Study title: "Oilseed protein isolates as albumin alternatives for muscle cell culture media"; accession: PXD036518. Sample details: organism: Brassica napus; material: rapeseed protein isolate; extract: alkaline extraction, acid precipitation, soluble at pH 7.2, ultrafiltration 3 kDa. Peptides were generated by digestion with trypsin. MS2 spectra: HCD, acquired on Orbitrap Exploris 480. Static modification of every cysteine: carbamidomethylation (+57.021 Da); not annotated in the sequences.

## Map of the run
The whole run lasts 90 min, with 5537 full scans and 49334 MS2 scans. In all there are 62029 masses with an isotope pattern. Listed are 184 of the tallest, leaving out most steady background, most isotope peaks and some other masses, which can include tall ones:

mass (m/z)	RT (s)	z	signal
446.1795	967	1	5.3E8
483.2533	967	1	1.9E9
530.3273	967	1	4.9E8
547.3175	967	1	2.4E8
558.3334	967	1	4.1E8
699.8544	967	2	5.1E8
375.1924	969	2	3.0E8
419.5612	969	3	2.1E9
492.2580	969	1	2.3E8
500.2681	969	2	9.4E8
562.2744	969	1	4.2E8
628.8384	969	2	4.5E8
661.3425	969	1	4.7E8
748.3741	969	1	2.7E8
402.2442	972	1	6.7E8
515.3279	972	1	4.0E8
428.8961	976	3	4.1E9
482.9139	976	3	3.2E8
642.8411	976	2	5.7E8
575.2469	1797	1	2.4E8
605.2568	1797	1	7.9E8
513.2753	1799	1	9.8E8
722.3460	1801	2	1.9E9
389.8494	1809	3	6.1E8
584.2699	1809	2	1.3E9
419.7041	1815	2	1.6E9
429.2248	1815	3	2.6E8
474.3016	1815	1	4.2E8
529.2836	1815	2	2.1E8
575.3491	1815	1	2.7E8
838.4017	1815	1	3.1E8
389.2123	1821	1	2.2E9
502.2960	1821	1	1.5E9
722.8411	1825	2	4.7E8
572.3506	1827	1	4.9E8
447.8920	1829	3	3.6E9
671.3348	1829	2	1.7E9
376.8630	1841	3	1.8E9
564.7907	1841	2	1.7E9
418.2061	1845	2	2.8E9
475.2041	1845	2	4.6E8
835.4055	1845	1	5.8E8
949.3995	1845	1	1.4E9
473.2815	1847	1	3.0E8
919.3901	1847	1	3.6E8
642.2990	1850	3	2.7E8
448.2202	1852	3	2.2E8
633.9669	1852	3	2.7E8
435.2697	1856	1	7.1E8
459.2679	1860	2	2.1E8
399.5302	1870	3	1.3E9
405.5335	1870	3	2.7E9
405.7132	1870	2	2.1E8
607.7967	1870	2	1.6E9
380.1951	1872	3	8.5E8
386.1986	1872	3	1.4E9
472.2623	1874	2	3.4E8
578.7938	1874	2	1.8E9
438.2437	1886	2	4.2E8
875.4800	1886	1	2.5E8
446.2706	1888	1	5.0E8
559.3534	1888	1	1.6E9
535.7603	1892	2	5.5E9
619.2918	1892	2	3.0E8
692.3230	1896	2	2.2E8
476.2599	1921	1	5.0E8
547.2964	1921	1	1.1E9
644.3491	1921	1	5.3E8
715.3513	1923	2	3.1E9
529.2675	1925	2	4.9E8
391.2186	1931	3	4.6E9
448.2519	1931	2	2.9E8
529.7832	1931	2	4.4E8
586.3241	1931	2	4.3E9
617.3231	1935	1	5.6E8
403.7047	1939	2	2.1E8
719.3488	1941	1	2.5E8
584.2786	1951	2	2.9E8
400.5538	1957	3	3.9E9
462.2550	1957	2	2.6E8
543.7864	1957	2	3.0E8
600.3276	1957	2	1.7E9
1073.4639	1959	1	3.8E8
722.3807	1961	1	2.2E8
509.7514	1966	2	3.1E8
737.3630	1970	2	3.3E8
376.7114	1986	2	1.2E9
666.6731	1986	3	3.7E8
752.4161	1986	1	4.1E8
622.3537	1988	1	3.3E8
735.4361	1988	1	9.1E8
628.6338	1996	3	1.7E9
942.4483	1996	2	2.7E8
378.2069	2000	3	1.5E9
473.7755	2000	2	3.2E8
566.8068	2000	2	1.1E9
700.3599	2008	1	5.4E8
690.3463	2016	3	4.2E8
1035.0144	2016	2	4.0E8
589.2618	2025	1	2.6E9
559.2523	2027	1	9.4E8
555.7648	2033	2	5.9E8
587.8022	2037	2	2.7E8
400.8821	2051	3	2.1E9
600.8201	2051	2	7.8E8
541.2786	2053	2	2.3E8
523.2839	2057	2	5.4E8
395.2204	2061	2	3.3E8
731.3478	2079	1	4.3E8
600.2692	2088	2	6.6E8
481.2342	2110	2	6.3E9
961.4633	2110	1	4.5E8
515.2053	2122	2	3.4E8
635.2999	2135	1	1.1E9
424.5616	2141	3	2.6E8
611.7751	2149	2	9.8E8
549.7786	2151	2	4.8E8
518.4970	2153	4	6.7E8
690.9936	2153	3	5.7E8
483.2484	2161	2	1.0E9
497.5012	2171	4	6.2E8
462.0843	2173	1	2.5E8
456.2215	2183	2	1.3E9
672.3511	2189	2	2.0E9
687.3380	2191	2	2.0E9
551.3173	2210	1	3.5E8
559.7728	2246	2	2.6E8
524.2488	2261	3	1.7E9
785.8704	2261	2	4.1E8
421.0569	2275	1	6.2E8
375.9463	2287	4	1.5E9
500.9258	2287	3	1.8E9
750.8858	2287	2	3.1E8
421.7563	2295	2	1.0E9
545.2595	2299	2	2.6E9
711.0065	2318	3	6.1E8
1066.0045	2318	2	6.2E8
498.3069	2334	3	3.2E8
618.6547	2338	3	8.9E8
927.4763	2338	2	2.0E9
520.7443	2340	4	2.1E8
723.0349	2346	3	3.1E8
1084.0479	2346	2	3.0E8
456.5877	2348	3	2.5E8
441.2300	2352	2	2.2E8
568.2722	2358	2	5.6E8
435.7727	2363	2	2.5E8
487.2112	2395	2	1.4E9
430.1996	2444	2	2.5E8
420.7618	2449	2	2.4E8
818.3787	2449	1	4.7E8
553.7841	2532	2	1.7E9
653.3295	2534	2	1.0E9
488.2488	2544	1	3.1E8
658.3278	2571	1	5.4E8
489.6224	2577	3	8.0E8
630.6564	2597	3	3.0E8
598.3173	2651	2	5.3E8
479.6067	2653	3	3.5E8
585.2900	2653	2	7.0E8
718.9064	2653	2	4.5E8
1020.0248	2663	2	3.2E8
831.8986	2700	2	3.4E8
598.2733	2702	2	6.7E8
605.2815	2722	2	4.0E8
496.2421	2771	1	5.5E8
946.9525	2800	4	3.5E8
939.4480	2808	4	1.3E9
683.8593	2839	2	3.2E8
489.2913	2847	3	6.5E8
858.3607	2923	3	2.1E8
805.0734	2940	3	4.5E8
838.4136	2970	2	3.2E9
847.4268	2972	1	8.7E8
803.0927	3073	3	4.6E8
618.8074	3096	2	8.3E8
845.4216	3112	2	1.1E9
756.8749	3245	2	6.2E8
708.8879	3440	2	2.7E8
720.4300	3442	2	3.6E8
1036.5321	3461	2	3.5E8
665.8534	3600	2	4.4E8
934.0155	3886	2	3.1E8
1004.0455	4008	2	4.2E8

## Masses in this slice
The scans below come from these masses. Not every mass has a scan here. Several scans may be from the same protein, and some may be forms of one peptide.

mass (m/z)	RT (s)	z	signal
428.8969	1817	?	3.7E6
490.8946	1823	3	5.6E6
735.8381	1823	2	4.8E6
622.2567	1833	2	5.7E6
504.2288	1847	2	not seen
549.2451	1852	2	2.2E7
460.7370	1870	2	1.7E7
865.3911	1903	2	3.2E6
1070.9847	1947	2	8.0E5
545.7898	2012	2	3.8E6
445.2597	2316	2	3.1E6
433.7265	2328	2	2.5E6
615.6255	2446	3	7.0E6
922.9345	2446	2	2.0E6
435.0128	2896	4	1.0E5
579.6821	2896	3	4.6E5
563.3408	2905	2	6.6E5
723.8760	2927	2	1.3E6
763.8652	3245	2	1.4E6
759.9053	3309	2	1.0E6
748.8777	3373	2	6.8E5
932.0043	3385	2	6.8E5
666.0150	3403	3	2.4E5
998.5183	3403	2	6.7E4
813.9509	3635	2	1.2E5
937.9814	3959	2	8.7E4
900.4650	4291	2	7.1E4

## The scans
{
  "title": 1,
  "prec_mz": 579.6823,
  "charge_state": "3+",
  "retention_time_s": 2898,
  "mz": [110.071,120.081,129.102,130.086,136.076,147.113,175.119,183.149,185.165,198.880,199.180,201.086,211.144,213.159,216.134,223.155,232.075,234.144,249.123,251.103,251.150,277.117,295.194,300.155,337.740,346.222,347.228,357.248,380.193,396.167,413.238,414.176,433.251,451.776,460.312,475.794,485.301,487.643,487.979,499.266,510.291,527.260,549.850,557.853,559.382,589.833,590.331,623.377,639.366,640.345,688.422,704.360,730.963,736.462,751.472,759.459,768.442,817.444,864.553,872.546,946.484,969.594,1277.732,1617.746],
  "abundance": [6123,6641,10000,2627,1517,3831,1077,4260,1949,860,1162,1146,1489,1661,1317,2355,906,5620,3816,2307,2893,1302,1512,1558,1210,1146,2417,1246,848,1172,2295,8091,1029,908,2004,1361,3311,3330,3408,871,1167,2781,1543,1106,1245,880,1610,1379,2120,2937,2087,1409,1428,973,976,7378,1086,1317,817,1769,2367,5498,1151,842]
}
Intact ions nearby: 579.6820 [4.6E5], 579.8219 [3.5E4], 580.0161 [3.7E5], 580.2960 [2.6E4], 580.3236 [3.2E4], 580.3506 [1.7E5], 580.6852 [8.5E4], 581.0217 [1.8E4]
Ions assigned: 147.113 is y1 +K, 234.144 is y2 +S, 347.228 is y3 +I, 460.312 is y4 +I, 559.382 is y5 +V, 688.422 is y6 +E, 759.459 is y7 +A, 872.546 is y8 +I, 969.594 is y9 +P, 485.301 is y9^2, 730.963 is y13^2, 487.643 is y13^3, 277.117 is b2 +FE, 414.176 is b3 +H, 527.260 is b4 +I, 640.345 is b5 +L, 768.442 is b6 +K, 433.251 is b7^2 +P, 589.833 is b10^2 +IAE, 1277.732 is b11 +V, 639.366 is b11^2, 129.102 is y1-H2O, 130.086 is y1-NH3, 216.134 is y2-H2O, 396.167 is b3-H2O, 249.123 is a2, 499.266 is a4, 183.149 is internal PI-CO, 185.165 is internal VI-CO, 201.086 is internal AE, 211.144 is internal PI, 213.159 is internal VI, 223.155 is internal HI-CO, 251.150 is internal HI, 300.155 is internal AEV, 380.193 is internal EHI, 413.238 is internal IAEV, 510.291 is internal PIAEV, 623.377 is internal PIAEVI, 110.071 is H immonium, 120.081 is F immonium, 487.979 is y13^3 iso1
Sequence: FEHILKPIAEVIISK
Match probability: 99%
Protein: Nudix hydrolase domain-containing protein (HID58_071796, A0ABQ7Z2T0)

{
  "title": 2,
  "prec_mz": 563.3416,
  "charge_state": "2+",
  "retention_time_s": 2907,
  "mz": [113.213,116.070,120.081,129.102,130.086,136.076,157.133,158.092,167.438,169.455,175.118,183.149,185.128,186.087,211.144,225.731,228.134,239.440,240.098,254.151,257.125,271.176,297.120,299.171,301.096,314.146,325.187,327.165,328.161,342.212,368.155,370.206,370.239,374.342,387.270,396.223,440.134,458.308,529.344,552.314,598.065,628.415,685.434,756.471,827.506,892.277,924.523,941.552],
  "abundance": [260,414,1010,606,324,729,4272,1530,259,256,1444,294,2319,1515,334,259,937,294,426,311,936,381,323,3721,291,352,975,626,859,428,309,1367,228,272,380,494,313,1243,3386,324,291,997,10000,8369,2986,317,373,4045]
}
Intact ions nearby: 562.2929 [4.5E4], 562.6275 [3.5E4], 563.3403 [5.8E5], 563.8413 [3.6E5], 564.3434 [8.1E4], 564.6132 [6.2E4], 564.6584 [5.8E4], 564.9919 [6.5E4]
Ions assigned: 175.118 is y1 +R, 387.270 is y3 +VL, 458.308 is y4 +A, 529.344 is y5 +A, 628.415 is y6 +V, 685.434 is y7 +G, 756.471 is y8 +A, 827.506 is y9 +A, 941.552 is y10 +N, 185.128 is b2 +AL, 299.171 is b3 +N, 370.206 is b4 +A, 158.092 is y1-NH3, 924.523 is y10-NH3, 157.133 is a2, 271.176 is a3, 342.212 is a4, 186.087 is internal NA, 228.134 is internal LN, 257.125 is internal NAA, 314.146 is internal NAAG
Sequence: ALNAAGVAAVLR
Match probability: 99%
Protein: hypothetical protein (DARMORV10_A09P28480.1, A0A816P1U6)

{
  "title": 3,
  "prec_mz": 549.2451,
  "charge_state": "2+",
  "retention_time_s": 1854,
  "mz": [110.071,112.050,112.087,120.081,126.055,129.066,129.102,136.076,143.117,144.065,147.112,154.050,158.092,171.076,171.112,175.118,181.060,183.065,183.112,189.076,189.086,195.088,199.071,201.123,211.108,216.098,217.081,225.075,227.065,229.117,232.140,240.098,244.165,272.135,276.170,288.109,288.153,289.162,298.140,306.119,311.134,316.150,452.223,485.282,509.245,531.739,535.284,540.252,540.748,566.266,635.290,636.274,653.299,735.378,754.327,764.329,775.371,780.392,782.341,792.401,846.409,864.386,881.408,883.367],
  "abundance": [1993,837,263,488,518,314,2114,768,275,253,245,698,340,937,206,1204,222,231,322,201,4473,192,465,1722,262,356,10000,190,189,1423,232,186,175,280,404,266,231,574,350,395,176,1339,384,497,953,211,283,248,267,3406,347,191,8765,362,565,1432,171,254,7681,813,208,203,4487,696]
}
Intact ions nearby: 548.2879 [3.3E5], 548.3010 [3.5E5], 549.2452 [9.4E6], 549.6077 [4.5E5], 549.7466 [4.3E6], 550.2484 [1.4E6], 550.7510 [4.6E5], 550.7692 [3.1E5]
Ions assigned: 175.118 is y1 +R, 232.140 is y2 +G, 289.162 is y3 +G, 452.223 is y4 +Y, 509.245 is y5 +G, 566.266 is y6 +G, 653.299 is y7 +S, 782.341 is y8 +E, 881.408 is y9 +V, 217.081 is b2 +SE, 316.150 is b3 +V, 158.092 is y1-NH3, 272.135 is y3-NH3, 635.290 is y7-H2O, 636.274 is y7-NH3, 764.329 is y8-H2O, 864.386 is y9-NH3, 199.071 is b2-H2O, 298.140 is b3-H2O, 189.086 is a2, 288.153 is a3, 201.123 is internal EV-CO, 211.108 is internal EV-H2O, 229.117 is internal EV, 112.087 is R-NH3 immonium, 136.076 is Y immonium
Sequence: SEVESGGYGGR
Match probability: 99%
Protein: Uncharacterized protein (HID58_014990, A0ABQ8DIX1)

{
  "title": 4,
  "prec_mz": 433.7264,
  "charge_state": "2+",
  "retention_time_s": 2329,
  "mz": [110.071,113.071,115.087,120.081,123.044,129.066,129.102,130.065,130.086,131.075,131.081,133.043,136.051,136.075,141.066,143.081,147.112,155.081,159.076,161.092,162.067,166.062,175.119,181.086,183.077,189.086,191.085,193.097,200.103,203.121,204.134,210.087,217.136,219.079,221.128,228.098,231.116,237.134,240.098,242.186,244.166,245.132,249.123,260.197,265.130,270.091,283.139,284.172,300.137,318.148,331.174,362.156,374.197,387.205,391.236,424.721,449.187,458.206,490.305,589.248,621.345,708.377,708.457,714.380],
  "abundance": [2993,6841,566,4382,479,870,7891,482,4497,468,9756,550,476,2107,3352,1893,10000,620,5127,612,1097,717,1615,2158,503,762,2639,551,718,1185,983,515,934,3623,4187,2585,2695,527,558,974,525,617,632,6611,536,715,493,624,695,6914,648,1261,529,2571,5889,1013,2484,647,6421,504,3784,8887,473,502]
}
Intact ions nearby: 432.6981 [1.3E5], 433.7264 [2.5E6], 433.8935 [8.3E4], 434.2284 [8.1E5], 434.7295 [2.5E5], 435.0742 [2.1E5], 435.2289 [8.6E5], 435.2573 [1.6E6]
Ions assigned: 147.112 is y1 +K, 260.197 is y2 +L, 391.236 is y3 +M, 490.305 is y4 +V, 621.345 is y5 +M, 708.377 is y6 +S, 159.076 is b2 +GT, 129.102 is y1-H2O, 130.086 is y1-NH3, 242.186 is y2-H2O, 141.066 is b2-H2O, 228.098 is b3-H2O, 458.206 is b5-H2O, 589.248 is b6-H2O, 131.081 is a2, 424.721 is precursor-H2O^2, 161.092 is internal TS-CO, 189.086 is internal TS, 191.085 is internal SM-CO, 203.121 is internal MV-CO, 217.136 is internal ML-CO, 219.079 is internal SM, 231.116 is internal MV, 245.132 is internal ML, 300.137 is internal SMV-H2O, 318.148 is internal SMV, 362.156 is internal MVM, 449.187 is internal SMVM
Sequence: GTSMVMLK
Match probability: 99%
Protein: Nudix hydrolase domain-containing protein (HID58_071796, A0ABQ7Z2T0)

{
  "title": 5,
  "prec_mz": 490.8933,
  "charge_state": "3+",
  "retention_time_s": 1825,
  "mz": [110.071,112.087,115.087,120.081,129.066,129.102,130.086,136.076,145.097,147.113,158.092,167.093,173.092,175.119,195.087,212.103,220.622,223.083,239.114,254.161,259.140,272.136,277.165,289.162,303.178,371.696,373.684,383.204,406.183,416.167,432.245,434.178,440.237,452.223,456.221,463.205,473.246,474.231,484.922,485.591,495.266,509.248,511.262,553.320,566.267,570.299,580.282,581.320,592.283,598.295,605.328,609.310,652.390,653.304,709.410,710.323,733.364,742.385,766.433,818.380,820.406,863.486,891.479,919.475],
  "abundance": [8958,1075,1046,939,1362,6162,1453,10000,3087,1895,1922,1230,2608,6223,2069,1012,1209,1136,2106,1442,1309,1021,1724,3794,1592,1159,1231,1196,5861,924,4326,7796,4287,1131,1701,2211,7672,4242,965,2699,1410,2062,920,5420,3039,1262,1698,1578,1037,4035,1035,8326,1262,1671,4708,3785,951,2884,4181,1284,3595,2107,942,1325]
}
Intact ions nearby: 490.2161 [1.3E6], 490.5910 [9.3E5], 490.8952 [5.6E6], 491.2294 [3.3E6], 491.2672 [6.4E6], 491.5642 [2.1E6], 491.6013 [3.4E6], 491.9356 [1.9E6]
Ions assigned: 175.119 is y1 +R, 289.162 is y3 +GG, 452.223 is y4 +Y, 509.248 is y5 +G, 566.267 is y6 +G, 653.304 is y7 +S, 710.323 is y8 +G, 254.161 is b2 +RP, 383.204 is b3 +E, 511.262 is b4 +Q, 598.295 is b5 +S, 818.380 is b7 +YG, 158.092 is y1-NH3, 272.136 is y3-NH3, 580.282 is b5-H2O, 570.299 is a5, 112.087 is R-NH3 immonium, 136.076 is Y immonium
Sequence: RPEQSYGSGGYGGR
Match probability: 99%
Protein: Uncharacterized protein (HID58_014990, A0ABQ8DIX1)
Probably co-isolated: RPPGSNPGGVLHQR/3 at m/z 491.27, with 303.178 is y2, 440.237 is y3, 495.266 is b5, 553.320 is y4, 609.310 is b6, 652.390 is y5, 709.410 is y6, 766.433 is y7, 820.406 is b9, 863.486 is y8, 919.475 is b10

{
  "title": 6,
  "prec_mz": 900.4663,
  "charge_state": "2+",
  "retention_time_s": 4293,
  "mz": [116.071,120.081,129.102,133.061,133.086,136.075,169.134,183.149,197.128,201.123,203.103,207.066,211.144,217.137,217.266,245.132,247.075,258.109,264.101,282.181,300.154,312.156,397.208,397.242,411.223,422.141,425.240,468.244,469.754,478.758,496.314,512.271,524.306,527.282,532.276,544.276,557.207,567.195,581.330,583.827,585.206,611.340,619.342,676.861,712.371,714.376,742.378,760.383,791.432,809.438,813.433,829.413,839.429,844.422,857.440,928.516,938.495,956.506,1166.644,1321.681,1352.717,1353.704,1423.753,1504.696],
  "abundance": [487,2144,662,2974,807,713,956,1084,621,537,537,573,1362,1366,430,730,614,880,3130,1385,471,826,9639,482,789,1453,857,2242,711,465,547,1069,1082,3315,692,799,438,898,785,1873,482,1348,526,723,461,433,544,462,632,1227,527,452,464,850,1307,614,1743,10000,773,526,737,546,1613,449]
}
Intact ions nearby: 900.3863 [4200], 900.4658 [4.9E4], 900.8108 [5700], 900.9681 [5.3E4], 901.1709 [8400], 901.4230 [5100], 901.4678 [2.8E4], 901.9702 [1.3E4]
Ions assigned: 133.061 is y1 +N, 264.101 is y2 +M, 844.422 is y8, 197.128 is b2 +VP, 411.223 is b4 +VD, 524.306 is b5 +I, 611.340 is b6 +S, 809.438 is b8 +PT, 956.506 is b9 +F, 1166.644 is b11 +PL, 1352.717 is b13 +AD, 1423.753 is b14 +A, 247.075 is y2-NH3, 791.432 is b8-H2O, 938.495 is b9-H2O, 169.134 is a2, 496.314 is a5, 928.516 is a9, 258.109 is internal ADA, 282.181 is internal PLA, 300.154 is internal LAD, 312.156 is internal PVD, 397.208 is internal PLAD, 425.240 is internal PVDI, 468.244 is internal PLADA, 512.271 is internal PVDIS, 581.330 is internal PLADAL, 120.081 is F immonium
Sequence: VPVDISPTFPLADALMN
Match probability: 95%
Protein: Nudix hydrolase domain-containing protein (HID58_071796, A0ABQ7Z2T0)

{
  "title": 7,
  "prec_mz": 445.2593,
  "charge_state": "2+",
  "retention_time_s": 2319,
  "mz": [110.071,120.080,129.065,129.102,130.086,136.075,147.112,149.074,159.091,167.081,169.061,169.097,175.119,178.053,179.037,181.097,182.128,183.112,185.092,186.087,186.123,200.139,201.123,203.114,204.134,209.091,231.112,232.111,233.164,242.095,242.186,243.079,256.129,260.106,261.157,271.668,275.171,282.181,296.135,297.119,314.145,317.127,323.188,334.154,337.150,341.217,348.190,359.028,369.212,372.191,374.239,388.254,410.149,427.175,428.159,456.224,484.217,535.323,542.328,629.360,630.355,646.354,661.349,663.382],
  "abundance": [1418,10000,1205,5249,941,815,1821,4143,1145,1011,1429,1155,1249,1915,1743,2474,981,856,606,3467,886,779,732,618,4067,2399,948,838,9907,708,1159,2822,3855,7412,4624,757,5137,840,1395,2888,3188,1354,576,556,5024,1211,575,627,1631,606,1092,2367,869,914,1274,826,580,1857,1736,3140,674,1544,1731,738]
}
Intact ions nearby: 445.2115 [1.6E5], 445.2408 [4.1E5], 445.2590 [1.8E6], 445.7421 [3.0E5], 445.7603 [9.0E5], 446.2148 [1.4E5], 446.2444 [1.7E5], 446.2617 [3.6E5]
Ions assigned: no ion series assigned
Sequence: unknown

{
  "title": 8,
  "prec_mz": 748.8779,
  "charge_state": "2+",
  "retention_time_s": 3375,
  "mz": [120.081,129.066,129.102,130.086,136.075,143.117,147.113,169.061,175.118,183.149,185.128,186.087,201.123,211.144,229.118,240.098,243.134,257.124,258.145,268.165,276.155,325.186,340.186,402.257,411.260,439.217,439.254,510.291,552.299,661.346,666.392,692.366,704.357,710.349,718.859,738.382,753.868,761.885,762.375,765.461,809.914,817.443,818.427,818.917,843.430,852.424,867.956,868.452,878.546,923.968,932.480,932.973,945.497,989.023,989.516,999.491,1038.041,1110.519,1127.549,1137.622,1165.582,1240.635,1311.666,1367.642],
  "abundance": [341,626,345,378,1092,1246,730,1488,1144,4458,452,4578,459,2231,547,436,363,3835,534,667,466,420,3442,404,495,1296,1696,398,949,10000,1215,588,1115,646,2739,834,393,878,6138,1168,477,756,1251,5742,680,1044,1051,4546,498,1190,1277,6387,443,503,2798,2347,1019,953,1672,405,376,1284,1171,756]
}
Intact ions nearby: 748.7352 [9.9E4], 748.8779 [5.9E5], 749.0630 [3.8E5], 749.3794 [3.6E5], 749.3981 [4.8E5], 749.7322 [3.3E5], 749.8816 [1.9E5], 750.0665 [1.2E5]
Ions assigned: 147.113 is y1 +K, 276.155 is y2 +E, 439.217 is y3 +Y, 552.299 is y4 +L, 738.382 is y5 +W, 852.424 is y6 +N, 999.491 is y7 +F, 1127.549 is y8 +Q, 1240.635 is y9 +L, 1311.666 is y10 +A, 186.087 is b2 +GQ, 257.124 is b3 +A, 129.102 is y1-H2O, 130.086 is y1-NH3, 258.145 is y2-H2O, 1110.519 is y8-NH3, 169.061 is b2-NH3, 240.098 is b3-NH3, 120.081 is F immonium, 136.075 is Y immonium
Sequence: GQALQFNWLYEK
Match probability: 99%
Protein: Nudix hydrolase domain-containing protein (HID58_071796, A0ABQ7Z2T0)

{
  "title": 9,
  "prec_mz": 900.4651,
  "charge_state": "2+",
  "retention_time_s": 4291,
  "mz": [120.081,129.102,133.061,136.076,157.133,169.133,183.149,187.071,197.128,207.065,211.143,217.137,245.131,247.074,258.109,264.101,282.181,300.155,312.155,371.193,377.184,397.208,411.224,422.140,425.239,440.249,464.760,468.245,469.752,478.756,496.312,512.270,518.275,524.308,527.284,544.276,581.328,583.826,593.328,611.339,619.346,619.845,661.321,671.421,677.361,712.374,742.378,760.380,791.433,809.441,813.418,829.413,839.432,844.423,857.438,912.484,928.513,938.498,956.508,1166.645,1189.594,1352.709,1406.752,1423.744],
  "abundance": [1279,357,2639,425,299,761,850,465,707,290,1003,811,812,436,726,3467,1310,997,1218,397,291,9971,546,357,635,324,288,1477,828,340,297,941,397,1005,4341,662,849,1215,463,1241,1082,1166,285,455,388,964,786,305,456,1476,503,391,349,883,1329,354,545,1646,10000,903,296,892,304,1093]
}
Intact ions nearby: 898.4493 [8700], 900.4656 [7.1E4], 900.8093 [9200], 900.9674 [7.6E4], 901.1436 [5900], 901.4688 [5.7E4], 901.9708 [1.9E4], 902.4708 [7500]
Same precursor as scan 6 and at about the same time. Shared peaks include that scan's b8, b9, b11, b13, b14, y1, y2 and y8.
Ions assigned: 133.061 is y1 +N, 264.101 is y2 +M, 377.184 is y3 +L, 844.423 is y8, 1189.594 is y11 +PTF, 197.128 is b2 +VP, 411.224 is b4 +VD, 524.308 is b5 +I, 611.339 is b6 +S, 809.441 is b8 +PT, 956.508 is b9 +F, 1166.645 is b11 +PL, 1352.709 is b13 +AD, 1423.744 is b14 +A, 247.074 is y2-NH3, 593.328 is b6-H2O, 791.433 is b8-H2O, 938.498 is b9-H2O, 169.133 is a2, 496.312 is a5, 928.513 is a9, 183.149 is internal PL-CO, 187.071 is internal AD, 211.143 is internal PL, 217.137 is internal LM-CO, 245.131 is internal LM, 258.109 is internal ADA, 282.181 is internal PLA, 300.155 is internal LAD, 312.155 is internal PVD, 371.193 is internal LADA, 397.208 is internal PLAD, 425.239 is internal PVDI, 468.245 is internal PLADA, 512.270 is internal PVDIS, 581.328 is internal PLADAL, 120.081 is F immonium
Sequence: VPVDISPTFPLADALMN
Match probability: 95%
Protein: Nudix hydrolase domain-containing protein (HID58_071796, A0ABQ7Z2T0)

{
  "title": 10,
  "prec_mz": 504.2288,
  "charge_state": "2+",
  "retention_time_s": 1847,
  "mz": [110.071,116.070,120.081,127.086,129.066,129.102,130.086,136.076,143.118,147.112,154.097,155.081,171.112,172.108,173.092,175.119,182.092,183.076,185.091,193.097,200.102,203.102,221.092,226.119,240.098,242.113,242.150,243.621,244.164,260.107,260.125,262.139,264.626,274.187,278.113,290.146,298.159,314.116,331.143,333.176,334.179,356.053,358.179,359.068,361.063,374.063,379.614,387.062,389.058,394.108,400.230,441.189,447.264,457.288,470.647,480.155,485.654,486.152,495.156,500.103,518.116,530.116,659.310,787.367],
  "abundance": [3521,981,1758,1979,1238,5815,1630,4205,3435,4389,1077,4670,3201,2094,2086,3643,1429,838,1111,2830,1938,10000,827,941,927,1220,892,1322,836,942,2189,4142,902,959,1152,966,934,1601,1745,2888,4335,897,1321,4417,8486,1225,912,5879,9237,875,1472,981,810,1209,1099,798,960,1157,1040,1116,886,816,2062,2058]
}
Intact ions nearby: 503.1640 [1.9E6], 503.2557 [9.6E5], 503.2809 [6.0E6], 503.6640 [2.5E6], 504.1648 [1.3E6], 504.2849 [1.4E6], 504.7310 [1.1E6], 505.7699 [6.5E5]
Ions assigned: 175.119 is y1 +R, 400.230 is y4 +APG, 659.310 is y7 +GSD, 787.367 is y9 +GA, 221.092 is b2 +GY, 278.113 is b3 +G, 331.143 is b4-H2O, 193.097 is a2, 136.076 is Y immonium
Sequence: GYGAGSDAPGR
Match probability: 90%
Protein: thioglucosidase (HID58_080263, A0ABQ7Y620)

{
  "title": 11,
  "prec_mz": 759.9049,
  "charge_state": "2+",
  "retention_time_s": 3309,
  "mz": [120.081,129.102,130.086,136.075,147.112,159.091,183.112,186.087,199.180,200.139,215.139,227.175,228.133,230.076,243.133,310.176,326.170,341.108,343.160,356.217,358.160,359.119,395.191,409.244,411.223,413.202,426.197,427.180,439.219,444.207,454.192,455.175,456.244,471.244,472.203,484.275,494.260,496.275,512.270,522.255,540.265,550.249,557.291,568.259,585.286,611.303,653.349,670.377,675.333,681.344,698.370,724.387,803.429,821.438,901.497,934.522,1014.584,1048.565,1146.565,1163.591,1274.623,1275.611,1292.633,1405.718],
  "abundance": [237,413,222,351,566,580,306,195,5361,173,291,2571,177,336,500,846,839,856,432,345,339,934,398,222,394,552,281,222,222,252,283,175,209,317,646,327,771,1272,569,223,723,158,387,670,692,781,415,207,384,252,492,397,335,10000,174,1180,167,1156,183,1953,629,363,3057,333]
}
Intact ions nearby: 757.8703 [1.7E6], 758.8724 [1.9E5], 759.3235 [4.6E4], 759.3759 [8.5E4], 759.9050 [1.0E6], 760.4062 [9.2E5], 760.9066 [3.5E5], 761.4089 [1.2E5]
Ions assigned: 147.112 is y1 +K, 310.176 is y2 +Y, 409.244 is y3 +V, 496.275 is y4 +S, 611.303 is y5 +D, 724.387 is y6 +L, 821.438 is y7 +P, 411.223 is y7^2, 934.522 is y8 +L, 1048.565 is y9 +N, 1163.591 is y10 +D, 1292.633 is y11 +E, 1405.718 is y12 +L, 227.175 is b2 +LL, 356.217 is b3 +E, 471.244 is b4 +D, 585.286 is b5 +N, 698.370 is b6 +L, 129.102 is y1-H2O, 130.086 is y1-NH3, 803.429 is y7-H2O, 1146.565 is y10-NH3, 1274.623 is y11-H2O, 1275.611 is y11-NH3, 568.259 is b5-NH3, 681.344 is b6-NH3, 199.180 is a2, 557.291 is a5, 670.377 is a6, 200.139 is internal NL-CO, 215.139 is internal LE-CO, 228.133 is internal NL, 230.076 is internal DN, 243.133 is internal LE, 326.170 is internal PLD, 341.108 is internal EDN-H2O, 343.160 is internal DNL, 358.160 is internal LED, 359.119 is internal EDN, 413.202 is internal PLDS, 472.203 is internal LEDN, 512.270 is internal PLDSV, 675.333 is internal PLDSVY, 136.075 is Y immonium
Sequence: LLEDNLPLDSVYK
Match probability: 99%
Protein: Nudix hydrolase domain-containing protein (HID58_071796, A0ABQ7Z2T0)

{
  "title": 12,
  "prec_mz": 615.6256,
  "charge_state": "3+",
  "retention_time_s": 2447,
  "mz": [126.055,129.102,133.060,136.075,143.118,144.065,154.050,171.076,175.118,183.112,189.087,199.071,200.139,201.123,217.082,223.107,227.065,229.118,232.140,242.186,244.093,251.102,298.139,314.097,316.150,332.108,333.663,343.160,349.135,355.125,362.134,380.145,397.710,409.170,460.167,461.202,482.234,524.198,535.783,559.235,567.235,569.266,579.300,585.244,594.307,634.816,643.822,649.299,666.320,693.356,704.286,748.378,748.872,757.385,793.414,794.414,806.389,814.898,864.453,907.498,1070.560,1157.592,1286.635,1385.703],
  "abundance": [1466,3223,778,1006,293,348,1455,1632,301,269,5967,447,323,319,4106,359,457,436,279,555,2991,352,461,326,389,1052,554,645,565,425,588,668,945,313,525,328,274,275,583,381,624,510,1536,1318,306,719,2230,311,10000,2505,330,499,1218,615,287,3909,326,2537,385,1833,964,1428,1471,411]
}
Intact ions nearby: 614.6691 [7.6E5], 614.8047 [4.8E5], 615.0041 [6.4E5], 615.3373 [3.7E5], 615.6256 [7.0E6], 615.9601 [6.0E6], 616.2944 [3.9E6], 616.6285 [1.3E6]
Ions assigned: 175.118 is y1 +R, 232.140 is y2 +G, 482.234 is y4 +SY, 569.266 is y5 +S, 666.320 is y6 +P, 333.663 is y6^2, 794.414 is y7 +K, 397.710 is y7^2, 907.498 is y8 +I, 1070.560 is y9 +Y, 535.783 is y9^2, 1157.592 is y10 +S, 579.300 is y10^2, 1286.635 is y11 +E, 643.822 is y11^2, 1385.703 is y12 +V, 693.356 is y12^2, 757.385 is y13^2 +Q, 814.898 is y14^2 +D, 217.082 is b2 +SE, 332.108 is b3 +D, 460.167 is b4 +Q, 559.235 is b5 +V, 649.299 is y6-NH3, 634.816 is y11-H2O^2, 748.378 is y13-H2O^2, 748.872 is y13-NH3^2, 806.389 is y14-NH3^2, 199.071 is b2-H2O, 314.097 is b3-H2O, 189.087 is a2, 201.123 is internal VE-CO, 223.107 is internal SY-CO, 229.118 is internal VE, 242.186 is internal IK, 244.093 is internal DQ, 251.102 is internal SY, 298.139 is internal VES-H2O, 316.150 is internal VES, 343.160 is internal DQV, 362.134 is internal ESY-H2O, 380.145 is internal ESY, 136.075 is Y immonium
Sequence: SEDQVESYIKPSSYGR
Match probability: 99%
Protein: Uncharacterized protein (HID58_014990, A0ABQ8DIX1)

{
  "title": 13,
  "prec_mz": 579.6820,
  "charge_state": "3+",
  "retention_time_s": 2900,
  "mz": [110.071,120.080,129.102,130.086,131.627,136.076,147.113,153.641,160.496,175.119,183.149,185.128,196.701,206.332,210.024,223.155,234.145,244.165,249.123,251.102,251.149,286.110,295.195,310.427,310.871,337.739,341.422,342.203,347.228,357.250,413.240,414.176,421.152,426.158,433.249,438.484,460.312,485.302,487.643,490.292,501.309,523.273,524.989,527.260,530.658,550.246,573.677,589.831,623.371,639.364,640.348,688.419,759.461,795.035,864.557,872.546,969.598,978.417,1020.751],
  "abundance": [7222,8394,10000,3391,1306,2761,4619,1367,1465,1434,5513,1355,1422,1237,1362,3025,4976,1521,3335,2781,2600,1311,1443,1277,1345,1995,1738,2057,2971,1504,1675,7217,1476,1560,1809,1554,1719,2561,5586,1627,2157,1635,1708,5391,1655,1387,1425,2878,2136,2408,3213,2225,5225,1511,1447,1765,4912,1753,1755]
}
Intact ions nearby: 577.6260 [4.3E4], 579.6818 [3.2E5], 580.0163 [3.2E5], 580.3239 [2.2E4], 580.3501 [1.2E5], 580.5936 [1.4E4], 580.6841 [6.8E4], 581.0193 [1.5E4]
Same precursor as scan 1 and at about the same time. Recurring here: scan 1's y3, y4, y6, y7, y8, y9, y9^2 and y13^3.
Ions assigned: 147.113 is y1 +K, 234.145 is y2 +S, 347.228 is y3 +I, 460.312 is y4 +I, 688.419 is y6 +EV, 759.461 is y7 +A, 872.546 is y8 +I, 969.598 is y9 +P, 485.302 is y9^2, 487.643 is y13^3, 530.658 is y14^3 +E, 414.176 is b3 +FEH, 527.260 is b4 +I, 640.348 is b5 +L, 433.249 is b7^2 +KP, 589.831 is b10^2 +IAE, 639.364 is b11^2 +V, 129.102 is y1-H2O, 130.086 is y1-NH3, 249.123 is a2, 573.677 is precursor-H2O^3, 185.128 is internal IA, 223.155 is internal HI-CO, 251.149 is internal HI, 342.203 is internal EVI, 413.240 is internal IAEV, 623.371 is internal PIAEVI, 110.071 is H immonium, 120.080 is F immonium
Sequence: FEHILKPIAEVIISK
Match probability: 99%
Protein: Nudix hydrolase domain-containing protein (HID58_071796, A0ABQ7Z2T0)

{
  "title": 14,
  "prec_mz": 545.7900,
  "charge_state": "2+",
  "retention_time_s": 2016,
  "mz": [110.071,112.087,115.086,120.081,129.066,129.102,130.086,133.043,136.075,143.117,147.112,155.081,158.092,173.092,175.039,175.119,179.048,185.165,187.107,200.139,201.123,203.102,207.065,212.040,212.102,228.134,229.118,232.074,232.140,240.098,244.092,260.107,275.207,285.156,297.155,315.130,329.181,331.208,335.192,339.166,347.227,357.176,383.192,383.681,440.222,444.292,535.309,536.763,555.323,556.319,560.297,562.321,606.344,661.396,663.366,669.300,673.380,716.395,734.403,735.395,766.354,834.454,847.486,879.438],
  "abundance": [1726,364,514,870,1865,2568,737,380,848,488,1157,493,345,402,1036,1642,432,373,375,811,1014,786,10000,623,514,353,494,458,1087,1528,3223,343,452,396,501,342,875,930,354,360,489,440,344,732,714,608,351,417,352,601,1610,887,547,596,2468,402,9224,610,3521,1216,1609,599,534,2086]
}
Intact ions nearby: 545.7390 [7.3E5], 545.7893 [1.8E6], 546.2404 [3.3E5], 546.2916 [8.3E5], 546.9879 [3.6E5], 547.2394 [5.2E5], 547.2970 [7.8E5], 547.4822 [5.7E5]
Ions assigned: 147.112 is y1 +K, 347.227 is y3 +SL, 562.321 is y5 +SQ, 663.366 is y6 +T, 734.403 is y7 +A, 847.486 is y8 +L, 129.066 is b2 +AG, 244.092 is b3 +D, 357.176 is b4 +L, 129.102 is y1-H2O, 130.086 is y1-NH3, 716.395 is y7-H2O, 339.166 is b4-H2O, 329.181 is a4
Sequence: AGDLATSQSLK
Match probability: 99%
Protein: Nudix hydrolase domain-containing protein (HID58_071796, A0ABQ7Z2T0)

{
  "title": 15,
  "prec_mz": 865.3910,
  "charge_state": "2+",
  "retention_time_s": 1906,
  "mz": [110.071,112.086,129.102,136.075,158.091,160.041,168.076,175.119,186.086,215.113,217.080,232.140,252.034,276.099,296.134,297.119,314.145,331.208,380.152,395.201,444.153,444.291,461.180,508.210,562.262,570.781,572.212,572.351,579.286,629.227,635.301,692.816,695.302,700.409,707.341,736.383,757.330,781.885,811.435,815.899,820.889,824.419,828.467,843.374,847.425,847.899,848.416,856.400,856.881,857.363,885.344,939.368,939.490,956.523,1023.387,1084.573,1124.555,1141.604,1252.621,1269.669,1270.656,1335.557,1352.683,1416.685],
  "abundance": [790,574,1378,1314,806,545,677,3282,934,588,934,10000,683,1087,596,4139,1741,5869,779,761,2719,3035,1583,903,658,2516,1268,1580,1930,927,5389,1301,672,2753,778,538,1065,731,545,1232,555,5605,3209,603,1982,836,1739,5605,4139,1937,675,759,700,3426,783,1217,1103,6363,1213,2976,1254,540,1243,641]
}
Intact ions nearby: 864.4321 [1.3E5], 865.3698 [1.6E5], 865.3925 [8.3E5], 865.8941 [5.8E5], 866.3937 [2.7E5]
Ions assigned: 175.119 is y1 +R, 232.140 is y2 +G, 395.201 is y3 +Y, 1335.557 is b13, 158.091 is y1-NH3, 215.113 is y2-NH3, 856.400 is precursor-H2O^2, 856.881 is precursor-NH3^2, 186.086 is internal GGA, 112.086 is R-NH3 immonium, 136.075 is Y immonium
Sequence: RPESGYGGATETEYGR
Match probability: 35%
Other candidates: RSGGGGGGGGGGGERGGGGGGGR (20%)
More than one sequence is compatible with the scan.
Protein: Uncharacterized protein (HID58_014990, A0ABQ8DIX1), if the peptide is right

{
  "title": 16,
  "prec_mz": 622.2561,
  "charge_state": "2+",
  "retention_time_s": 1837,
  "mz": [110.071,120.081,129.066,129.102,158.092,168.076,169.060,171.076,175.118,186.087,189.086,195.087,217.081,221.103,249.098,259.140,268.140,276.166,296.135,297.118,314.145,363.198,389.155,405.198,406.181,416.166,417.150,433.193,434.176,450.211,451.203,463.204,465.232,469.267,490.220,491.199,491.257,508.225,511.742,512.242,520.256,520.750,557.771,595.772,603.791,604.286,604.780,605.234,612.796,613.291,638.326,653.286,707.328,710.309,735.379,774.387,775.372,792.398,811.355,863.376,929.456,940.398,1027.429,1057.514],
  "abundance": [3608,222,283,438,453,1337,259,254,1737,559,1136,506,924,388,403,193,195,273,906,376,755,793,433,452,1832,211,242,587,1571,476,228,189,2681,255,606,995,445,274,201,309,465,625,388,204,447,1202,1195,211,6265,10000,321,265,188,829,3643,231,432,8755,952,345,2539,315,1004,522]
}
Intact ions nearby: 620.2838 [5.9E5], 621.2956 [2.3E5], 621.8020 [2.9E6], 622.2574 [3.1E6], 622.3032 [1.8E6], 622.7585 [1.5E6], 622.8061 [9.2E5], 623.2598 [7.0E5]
Ions assigned: 175.118 is y1 +R, 490.220 is y4 +GEE, 653.286 is y5 +Y, 710.309 is y6 +G, 811.355 is y7 +T, 406.181 is y7^2, 940.398 is y8 +E, 1027.429 is y9 +S, 217.081 is b2 +SE, 158.092 is y1-NH3, 189.086 is a2
Sequence: SESETGYGEER
Match probability: 90%
Protein: a variant or close relative of Uncharacterized protein (HID58_014990, A0ABQ8DIX1)

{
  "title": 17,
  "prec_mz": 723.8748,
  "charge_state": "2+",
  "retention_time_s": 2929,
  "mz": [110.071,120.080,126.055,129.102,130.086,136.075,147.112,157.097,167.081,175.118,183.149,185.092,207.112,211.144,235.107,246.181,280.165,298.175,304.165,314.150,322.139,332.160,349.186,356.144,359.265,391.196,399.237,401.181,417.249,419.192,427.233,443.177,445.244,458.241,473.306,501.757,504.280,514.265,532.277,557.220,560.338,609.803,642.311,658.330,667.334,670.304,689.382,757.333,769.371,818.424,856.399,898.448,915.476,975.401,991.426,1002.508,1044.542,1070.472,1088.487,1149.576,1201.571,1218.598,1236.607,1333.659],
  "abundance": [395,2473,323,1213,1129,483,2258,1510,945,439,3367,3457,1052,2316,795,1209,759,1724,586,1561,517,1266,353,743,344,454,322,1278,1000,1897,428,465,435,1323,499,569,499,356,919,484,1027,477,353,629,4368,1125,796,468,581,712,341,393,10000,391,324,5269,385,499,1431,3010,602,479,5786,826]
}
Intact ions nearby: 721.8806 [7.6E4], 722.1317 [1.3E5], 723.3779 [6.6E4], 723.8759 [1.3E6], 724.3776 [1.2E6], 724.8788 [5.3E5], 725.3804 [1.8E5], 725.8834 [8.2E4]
Ions assigned: 147.112 is y1 +K, 246.181 is y2 +V, 359.265 is y3 +L, 473.306 is y4 +N, 560.338 is y5 +S, 689.382 is y6 +E, 818.424 is y7 +E, 915.476 is y8 +P, 458.241 is y8^2, 1002.508 is y9 +S, 501.757 is y9^2, 1149.576 is y10 +F, 1236.607 is y11 +S, 1333.659 is y12 +P, 667.334 is y12^2, 211.144 is b2 +LP, 298.175 is b3 +S, 445.244 is b4 +F, 532.277 is b5 +S, 1088.487 is b10, 1201.571 is b11 +L, 129.102 is y1-H2O, 130.086 is y1-NH3, 898.448 is y8-NH3, 1218.598 is y11-H2O, 609.803 is y11-H2O^2, 658.330 is y12-H2O^2, 280.165 is b3-H2O, 427.233 is b4-H2O, 514.265 is b5-H2O, 1070.472 is b10-H2O, 183.149 is a2, 417.249 is a4, 504.280 is a5, 157.097 is internal PS-CO, 167.081 is internal PS-H2O, 185.092 is internal PS, 207.112 is internal SF-CO, 235.107 is internal SF, 314.150 is internal PSF-H2O, 322.139 is internal SFS, 332.160 is internal PSF, 356.144 is internal PEE, 419.192 is internal PSFS, 443.177 is internal SPEE, 557.220 is internal PEESN, 670.304 is internal PEESNL, 120.080 is F immonium
Sequence: LPSFSPEESNLVK
Match probability: 99%
Protein: thioglucosidase (HID58_080263, A0ABQ7Y620)

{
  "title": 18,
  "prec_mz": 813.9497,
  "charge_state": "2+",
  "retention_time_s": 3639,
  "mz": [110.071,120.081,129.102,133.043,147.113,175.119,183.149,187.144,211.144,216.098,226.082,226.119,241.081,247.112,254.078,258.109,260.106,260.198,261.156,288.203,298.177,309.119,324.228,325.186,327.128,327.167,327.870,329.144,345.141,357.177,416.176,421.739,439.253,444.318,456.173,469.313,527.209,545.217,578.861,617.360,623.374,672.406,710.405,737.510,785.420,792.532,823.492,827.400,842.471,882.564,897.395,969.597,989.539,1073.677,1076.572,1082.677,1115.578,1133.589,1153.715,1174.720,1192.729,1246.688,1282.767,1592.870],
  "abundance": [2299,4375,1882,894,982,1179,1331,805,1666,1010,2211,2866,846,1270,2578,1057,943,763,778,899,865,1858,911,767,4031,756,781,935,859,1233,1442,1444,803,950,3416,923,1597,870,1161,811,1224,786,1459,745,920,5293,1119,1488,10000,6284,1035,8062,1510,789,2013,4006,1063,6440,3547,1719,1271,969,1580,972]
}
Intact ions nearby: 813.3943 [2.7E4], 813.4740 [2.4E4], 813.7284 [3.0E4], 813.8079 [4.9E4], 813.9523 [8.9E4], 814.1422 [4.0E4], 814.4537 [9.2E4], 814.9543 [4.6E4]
Ions assigned: 147.113 is y1 +K, 260.198 is y2 +L, 444.318 is y4 +IA, 882.564 is y8, 969.597 is y9 +S, 1082.677 is y10 +L, 1153.715 is y11 +A, 1282.767 is y12 +E, 345.141 is b3 +ESQ, 545.217 is b5 +EA, 129.102 is y1-H2O, 327.128 is b3-H2O, 456.173 is b4-H2O, 527.209 is b5-H2O, 298.177 is internal LSP, 329.144 is internal QEA, 416.176 is internal SQEA, 439.253 is internal PLVE, 623.374 is internal PLVEIA
Sequence: ESQEALSPLVEIALK
Match probability: 99%
Protein: phosphoglucomutase (alpha-D-glucose-1,6-bisphosphate-dependent) (HID58_081574, A0ABQ7Y842)

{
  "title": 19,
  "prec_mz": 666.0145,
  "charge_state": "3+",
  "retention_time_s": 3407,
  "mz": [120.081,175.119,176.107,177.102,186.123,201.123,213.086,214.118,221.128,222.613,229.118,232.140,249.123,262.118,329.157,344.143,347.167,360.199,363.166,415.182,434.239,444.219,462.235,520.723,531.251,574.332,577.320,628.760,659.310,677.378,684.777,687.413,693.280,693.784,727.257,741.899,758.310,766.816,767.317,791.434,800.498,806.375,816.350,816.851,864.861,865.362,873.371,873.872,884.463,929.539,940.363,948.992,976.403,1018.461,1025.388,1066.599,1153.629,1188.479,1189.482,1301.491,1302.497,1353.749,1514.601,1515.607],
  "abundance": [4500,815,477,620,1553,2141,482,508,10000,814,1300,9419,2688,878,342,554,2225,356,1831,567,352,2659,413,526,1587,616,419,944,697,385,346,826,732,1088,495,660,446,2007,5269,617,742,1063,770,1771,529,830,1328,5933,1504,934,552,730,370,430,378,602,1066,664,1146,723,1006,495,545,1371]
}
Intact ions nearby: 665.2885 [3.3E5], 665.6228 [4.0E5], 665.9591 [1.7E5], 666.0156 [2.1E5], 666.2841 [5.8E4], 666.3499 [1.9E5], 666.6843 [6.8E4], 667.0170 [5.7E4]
Ions assigned: 175.119 is y1 +R, 232.140 is y2 +G, 360.199 is y3 +Q, 574.332 is y5 +TI, 687.413 is y6 +L, 800.498 is y7 +I, 929.539 is y8 +E, 1066.599 is y9 +H, 1153.629 is y10 +S, 577.320 is y10^2, 1353.749 is y12 +SL, 677.378 is y12^2, 741.899 is y13^2 +E, 791.434 is y14^2 +V, 884.463 is y16^2 +DA, 948.992 is y17^2 +E, 229.118 is b2 +VE, 344.143 is b3 +D, 415.182 is b4 +A, 201.123 is a2
Sequence: VEDAVESLSHEILTIQGR
Match probability: 99%
Protein: Nudix hydrolase domain-containing protein (HID58_071796, A0ABQ7Z2T0)

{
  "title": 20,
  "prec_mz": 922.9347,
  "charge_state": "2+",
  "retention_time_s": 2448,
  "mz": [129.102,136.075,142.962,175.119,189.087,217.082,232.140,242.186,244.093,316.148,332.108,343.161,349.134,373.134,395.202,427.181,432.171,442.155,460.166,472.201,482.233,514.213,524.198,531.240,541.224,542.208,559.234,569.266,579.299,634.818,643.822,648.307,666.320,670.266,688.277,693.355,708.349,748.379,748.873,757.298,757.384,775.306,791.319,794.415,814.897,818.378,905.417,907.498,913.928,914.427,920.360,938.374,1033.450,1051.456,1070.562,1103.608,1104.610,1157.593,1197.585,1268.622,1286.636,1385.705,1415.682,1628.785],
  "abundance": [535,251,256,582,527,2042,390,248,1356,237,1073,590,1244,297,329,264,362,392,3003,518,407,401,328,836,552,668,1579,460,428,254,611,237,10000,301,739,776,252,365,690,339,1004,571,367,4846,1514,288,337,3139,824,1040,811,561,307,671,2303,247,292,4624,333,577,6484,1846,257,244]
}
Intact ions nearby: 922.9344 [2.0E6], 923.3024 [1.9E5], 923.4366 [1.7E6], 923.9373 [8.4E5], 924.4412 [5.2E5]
The same neutral mass as scan 12, in a different charge state and at about the same time. The peaks in common include that scan's y10, y10^2, y11, y11^2, y12, y12^2, y13^2 and y14^2.
Ions assigned: 175.119 is y1 +R, 232.140 is y2 +G, 395.202 is y3 +Y, 482.233 is y4 +S, 569.266 is y5 +S, 666.320 is y6 +P, 794.415 is y7 +K, 907.498 is y8 +I, 1070.562 is y9 +Y, 1157.593 is y10 +S, 579.299 is y10^2, 1286.636 is y11 +E, 643.822 is y11^2, 1385.705 is y12 +V, 693.355 is y12^2, 757.384 is y13^2 +Q, 1628.785 is y14 +D, 814.897 is y14^2, 217.082 is b2 +SE, 332.108 is b3 +D, 460.166 is b4 +Q, 559.234 is b5 +V, 688.277 is b6 +E, 775.306 is b7 +S, 938.374 is b8 +Y, 1051.456 is b9 +I, 648.307 is y6-H2O, 1268.622 is y11-H2O, 634.818 is y11-H2O^2, 748.379 is y13-H2O^2, 748.873 is y13-NH3^2, 442.155 is b4-H2O, 541.224 is b5-H2O, 542.208 is b5-NH3, 670.266 is b6-H2O, 757.298 is b7-H2O, 920.360 is b8-H2O, 1033.450 is b9-H2O, 189.087 is a2, 432.171 is a4, 531.240 is a5, 913.928 is precursor-H2O^2, 914.427 is precursor-NH3^2, 242.186 is internal IK, 244.093 is internal DQ, 316.148 is internal VES, 343.161 is internal DQV, 373.134 is internal EDQ, 472.201 is internal EDQV, 136.075 is Y immonium
Sequence: SEDQVESYIKPSSYGR
Match probability: 99%
Protein: Uncharacterized protein (HID58_014990, A0ABQ8DIX1)

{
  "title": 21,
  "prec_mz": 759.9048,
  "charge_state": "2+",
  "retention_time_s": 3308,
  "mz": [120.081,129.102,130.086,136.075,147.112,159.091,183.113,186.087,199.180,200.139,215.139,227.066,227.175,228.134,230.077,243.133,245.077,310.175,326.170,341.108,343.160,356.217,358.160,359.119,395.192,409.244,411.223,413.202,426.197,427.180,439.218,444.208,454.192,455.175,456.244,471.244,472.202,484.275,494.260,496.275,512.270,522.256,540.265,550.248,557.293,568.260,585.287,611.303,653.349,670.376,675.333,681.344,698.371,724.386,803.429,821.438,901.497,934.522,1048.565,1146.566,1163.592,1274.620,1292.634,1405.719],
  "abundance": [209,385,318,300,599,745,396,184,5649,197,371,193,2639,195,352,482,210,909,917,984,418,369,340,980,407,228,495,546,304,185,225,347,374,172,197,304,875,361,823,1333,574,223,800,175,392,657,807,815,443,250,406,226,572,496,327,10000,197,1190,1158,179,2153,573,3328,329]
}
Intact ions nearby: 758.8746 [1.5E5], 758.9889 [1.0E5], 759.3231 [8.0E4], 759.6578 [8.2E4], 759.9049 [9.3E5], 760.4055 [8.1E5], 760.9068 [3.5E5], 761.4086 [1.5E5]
Same precursor as scan 11 and at about the same time. Recurring here: that scan's y6, y7, y7^2, y8, y9, y10, y11 and y12.
Ions assigned: 147.112 is y1 +K, 310.175 is y2 +Y, 409.244 is y3 +V, 496.275 is y4 +S, 611.303 is y5 +D, 724.386 is y6 +L, 821.438 is y7 +P, 411.223 is y7^2, 934.522 is y8 +L, 1048.565 is y9 +N, 1163.592 is y10 +D, 1292.634 is y11 +E, 1405.719 is y12 +L, 227.175 is b2 +LL, 356.217 is b3 +E, 471.244 is b4 +D, 585.287 is b5 +N, 698.371 is b6 +L, 129.102 is y1-H2O, 130.086 is y1-NH3, 803.429 is y7-H2O, 1146.566 is y10-NH3, 1274.620 is y11-H2O, 568.260 is b5-NH3, 681.344 is b6-NH3, 199.180 is a2, 557.293 is a5, 670.376 is a6, 200.139 is internal NL-CO, 215.139 is internal LE-CO, 227.066 is internal ED-H2O, 228.134 is internal NL, 230.077 is internal DN, 243.133 is internal LE, 245.077 is internal ED, 326.170 is internal PLD, 341.108 is internal EDN-H2O, 343.160 is internal DNL, 358.160 is internal LED, 359.119 is internal EDN, 413.202 is internal PLDS, 472.202 is internal LEDN, 512.270 is internal PLDSV, 675.333 is internal PLDSVY, 136.075 is Y immonium
Sequence: LLEDNLPLDSVYK
Match probability: 99%
Protein: Nudix hydrolase domain-containing protein (HID58_071796, A0ABQ7Z2T0)

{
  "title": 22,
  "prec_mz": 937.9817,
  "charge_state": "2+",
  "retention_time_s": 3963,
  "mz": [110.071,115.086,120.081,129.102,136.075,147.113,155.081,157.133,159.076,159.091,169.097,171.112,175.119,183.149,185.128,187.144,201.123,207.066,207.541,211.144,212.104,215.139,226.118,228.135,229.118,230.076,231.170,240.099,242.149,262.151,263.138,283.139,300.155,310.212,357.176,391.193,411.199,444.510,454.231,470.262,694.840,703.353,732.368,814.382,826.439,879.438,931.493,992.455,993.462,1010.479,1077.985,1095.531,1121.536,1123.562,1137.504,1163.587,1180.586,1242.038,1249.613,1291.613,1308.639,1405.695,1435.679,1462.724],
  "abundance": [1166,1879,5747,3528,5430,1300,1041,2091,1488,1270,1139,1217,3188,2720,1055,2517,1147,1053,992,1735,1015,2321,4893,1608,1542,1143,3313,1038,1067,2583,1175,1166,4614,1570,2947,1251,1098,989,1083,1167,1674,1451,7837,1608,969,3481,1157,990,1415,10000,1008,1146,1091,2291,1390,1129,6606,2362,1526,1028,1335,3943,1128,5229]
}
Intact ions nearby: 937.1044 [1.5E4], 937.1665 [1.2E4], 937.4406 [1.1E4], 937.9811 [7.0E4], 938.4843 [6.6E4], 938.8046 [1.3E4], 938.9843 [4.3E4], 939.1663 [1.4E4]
Ions assigned: 175.119 is y1 +R, 262.151 is y2 +S, 391.193 is y3 +E, 732.368 is y6 +PMI, 879.438 is y7 +F, 1010.479 is y8 +M, 1123.562 is y9 +I, 1180.586 is y10 +G, 1308.639 is y11 +Q, 1405.695 is y12 +P, 703.353 is y12^2, 1462.724 is y13 +G, 185.128 is b2 +AL, 300.155 is b3 +D, 470.262 is b5 +LG, 1291.613 is y11-NH3, 694.840 is y12-NH3^2, 157.133 is a2, 155.081 is internal GP, 171.112 is internal LG, 201.123 is internal LD-CO, 226.118 is internal PQ, 229.118 is internal LD, 283.139 is internal GPQ, 120.081 is F immonium
Sequence: ALDLGPQGIMFPMIESR
Match probability: 99%
Protein: hypothetical protein (DARMORV10_A09P28480.1, A0A816P1U6)

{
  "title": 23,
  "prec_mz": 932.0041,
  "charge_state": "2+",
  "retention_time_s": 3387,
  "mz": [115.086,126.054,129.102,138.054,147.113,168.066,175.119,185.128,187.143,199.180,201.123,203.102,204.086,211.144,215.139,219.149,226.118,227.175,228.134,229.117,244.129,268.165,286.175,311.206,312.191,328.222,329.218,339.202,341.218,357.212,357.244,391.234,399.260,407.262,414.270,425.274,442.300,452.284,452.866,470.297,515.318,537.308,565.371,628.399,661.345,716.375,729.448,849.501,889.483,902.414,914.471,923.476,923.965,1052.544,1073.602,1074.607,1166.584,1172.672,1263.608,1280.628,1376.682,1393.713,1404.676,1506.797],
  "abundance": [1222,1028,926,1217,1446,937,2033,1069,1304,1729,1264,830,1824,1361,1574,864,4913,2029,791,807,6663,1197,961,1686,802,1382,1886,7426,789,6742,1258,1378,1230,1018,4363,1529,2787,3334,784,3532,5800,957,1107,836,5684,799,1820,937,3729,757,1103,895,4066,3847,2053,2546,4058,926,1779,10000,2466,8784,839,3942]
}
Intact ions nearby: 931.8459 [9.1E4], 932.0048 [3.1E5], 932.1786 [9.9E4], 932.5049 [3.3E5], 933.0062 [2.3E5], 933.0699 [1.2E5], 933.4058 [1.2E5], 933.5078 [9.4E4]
Ions assigned: 147.113 is y1 +K, 414.270 is y4 +GPL, 515.318 is y5 +T, 628.399 is y6 +I, 729.448 is y7 +T, 889.483 is y8 +C, 1052.544 is y9 +Y, 1166.584 is y10 +N, 1280.628 is y11 +N, 1393.713 is y12 +L, 1506.797 is y13 +L, 244.129 is b3 +AAT, 357.212 is b4 +L, 470.297 is b5 +L, 129.102 is y1-H2O, 1263.608 is y11-NH3, 1376.682 is y12-NH3, 226.118 is b3-H2O, 339.202 is b4-H2O, 452.284 is b5-H2O, 565.371 is b6-H2O, 115.086 is a2, 329.218 is a4, 442.300 is a5, 187.143 is internal TL-CO, 199.180 is internal LL-CO, 211.144 is internal PL, 215.139 is internal TL, 227.175 is internal LL, 228.134 is internal LN, 268.165 is internal GPL, 286.175 is internal ATL, 328.222 is internal TLL, 341.218 is internal LLN, 399.260 is internal ATLL
Sequence: AATLLLNNYCTITGPLK
Match probability: 99%
Protein: Nudix hydrolase domain-containing protein (HID58_071796, A0ABQ7Z2T0)

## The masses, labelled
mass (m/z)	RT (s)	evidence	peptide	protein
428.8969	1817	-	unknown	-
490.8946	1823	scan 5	RPEQSYGSGGYGGR	Uncharacterized protein (A0ABQ8DIX1)
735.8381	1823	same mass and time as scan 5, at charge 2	RPEQSYGSGGYGGR	Uncharacterized protein (A0ABQ8DIX1)
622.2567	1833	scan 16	SESETGYGEER	a variant or close relative of Uncharacterized protein (A0ABQ8DIX1)
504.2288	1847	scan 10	GYGAGSDAPGR	thioglucosidase (A0ABQ7Y620)
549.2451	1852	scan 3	SEVESGGYGGR	Uncharacterized protein (A0ABQ8DIX1)
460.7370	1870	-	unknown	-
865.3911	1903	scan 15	RPESGYGGATETEYGR (only a guess)	Uncharacterized protein (A0ABQ8DIX1), if the peptide is right
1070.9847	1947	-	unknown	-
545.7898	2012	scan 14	AGDLATSQSLK	Nudix hydrolase domain-containing protein (A0ABQ7Z2T0)
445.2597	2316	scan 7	unknown	-
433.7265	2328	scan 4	GTSMVMLK	Nudix hydrolase domain-containing protein (A0ABQ7Z2T0)
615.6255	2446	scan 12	SEDQVESYIKPSSYGR	Uncharacterized protein (A0ABQ8DIX1)
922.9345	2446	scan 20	SEDQVESYIKPSSYGR	Uncharacterized protein (A0ABQ8DIX1)
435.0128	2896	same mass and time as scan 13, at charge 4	FEHILKPIAEVIISK	Nudix hydrolase domain-containing protein (A0ABQ7Z2T0)
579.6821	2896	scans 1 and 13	FEHILKPIAEVIISK	Nudix hydrolase domain-containing protein (A0ABQ7Z2T0)
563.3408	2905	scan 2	ALNAAGVAAVLR	hypothetical protein (A0A816P1U6)
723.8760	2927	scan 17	LPSFSPEESNLVK	thioglucosidase (A0ABQ7Y620)
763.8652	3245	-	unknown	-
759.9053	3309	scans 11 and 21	LLEDNLPLDSVYK	Nudix hydrolase domain-containing protein (A0ABQ7Z2T0)
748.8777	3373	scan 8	GQALQFNWLYEK	Nudix hydrolase domain-containing protein (A0ABQ7Z2T0)
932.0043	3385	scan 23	AATLLLNNYCTITGPLK	Nudix hydrolase domain-containing protein (A0ABQ7Z2T0)
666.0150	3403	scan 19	VEDAVESLSHEILTIQGR	Nudix hydrolase domain-containing protein (A0ABQ7Z2T0)
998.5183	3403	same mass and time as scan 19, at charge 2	VEDAVESLSHEILTIQGR	Nudix hydrolase domain-containing protein (A0ABQ7Z2T0)
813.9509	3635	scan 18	ESQEALSPLVEIALK	phosphoglucomutase (alpha-D-glucose-1,6-bisphosphate-dependent) (A0ABQ7Y842)
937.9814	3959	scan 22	ALDLGPQGIMFPMIESR	hypothetical protein (A0A816P1U6)
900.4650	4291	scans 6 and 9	VPVDISPTFPLADALMN	Nudix hydrolase domain-containing protein (A0ABQ7Z2T0)

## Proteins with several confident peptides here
- Scans 1, 4, 6, 8, 9, 11, 13, 14, 19, 21 and 23: 8 peptides of Nudix hydrolase domain-containing protein (HID58_071796, A0ABQ7Z2T0). These scans cover residues 413-423, 497-509, 551-558, 565-579, 682-693, 711-728, 733-749 and 760-776 of its 776 residues.
- Scans 2 and 22: 2 peptides of hypothetical protein (DARMORV10_A09P28480.1, A0A816P1U6). These scans cover residues 135-146 and 158-174 of its 359 residues.
- Scans 3, 5, 12, 16 and 20: 4 peptides of Uncharacterized protein (HID58_014990, A0ABQ8DIX1) or of its close relatives. Scan 15 may belong here too.
- Scans 10 and 17: 2 peptides of thioglucosidase (HID58_080263, A0ABQ7Y620). These scans cover residues 223-233 and 337-349 of its 556 residues.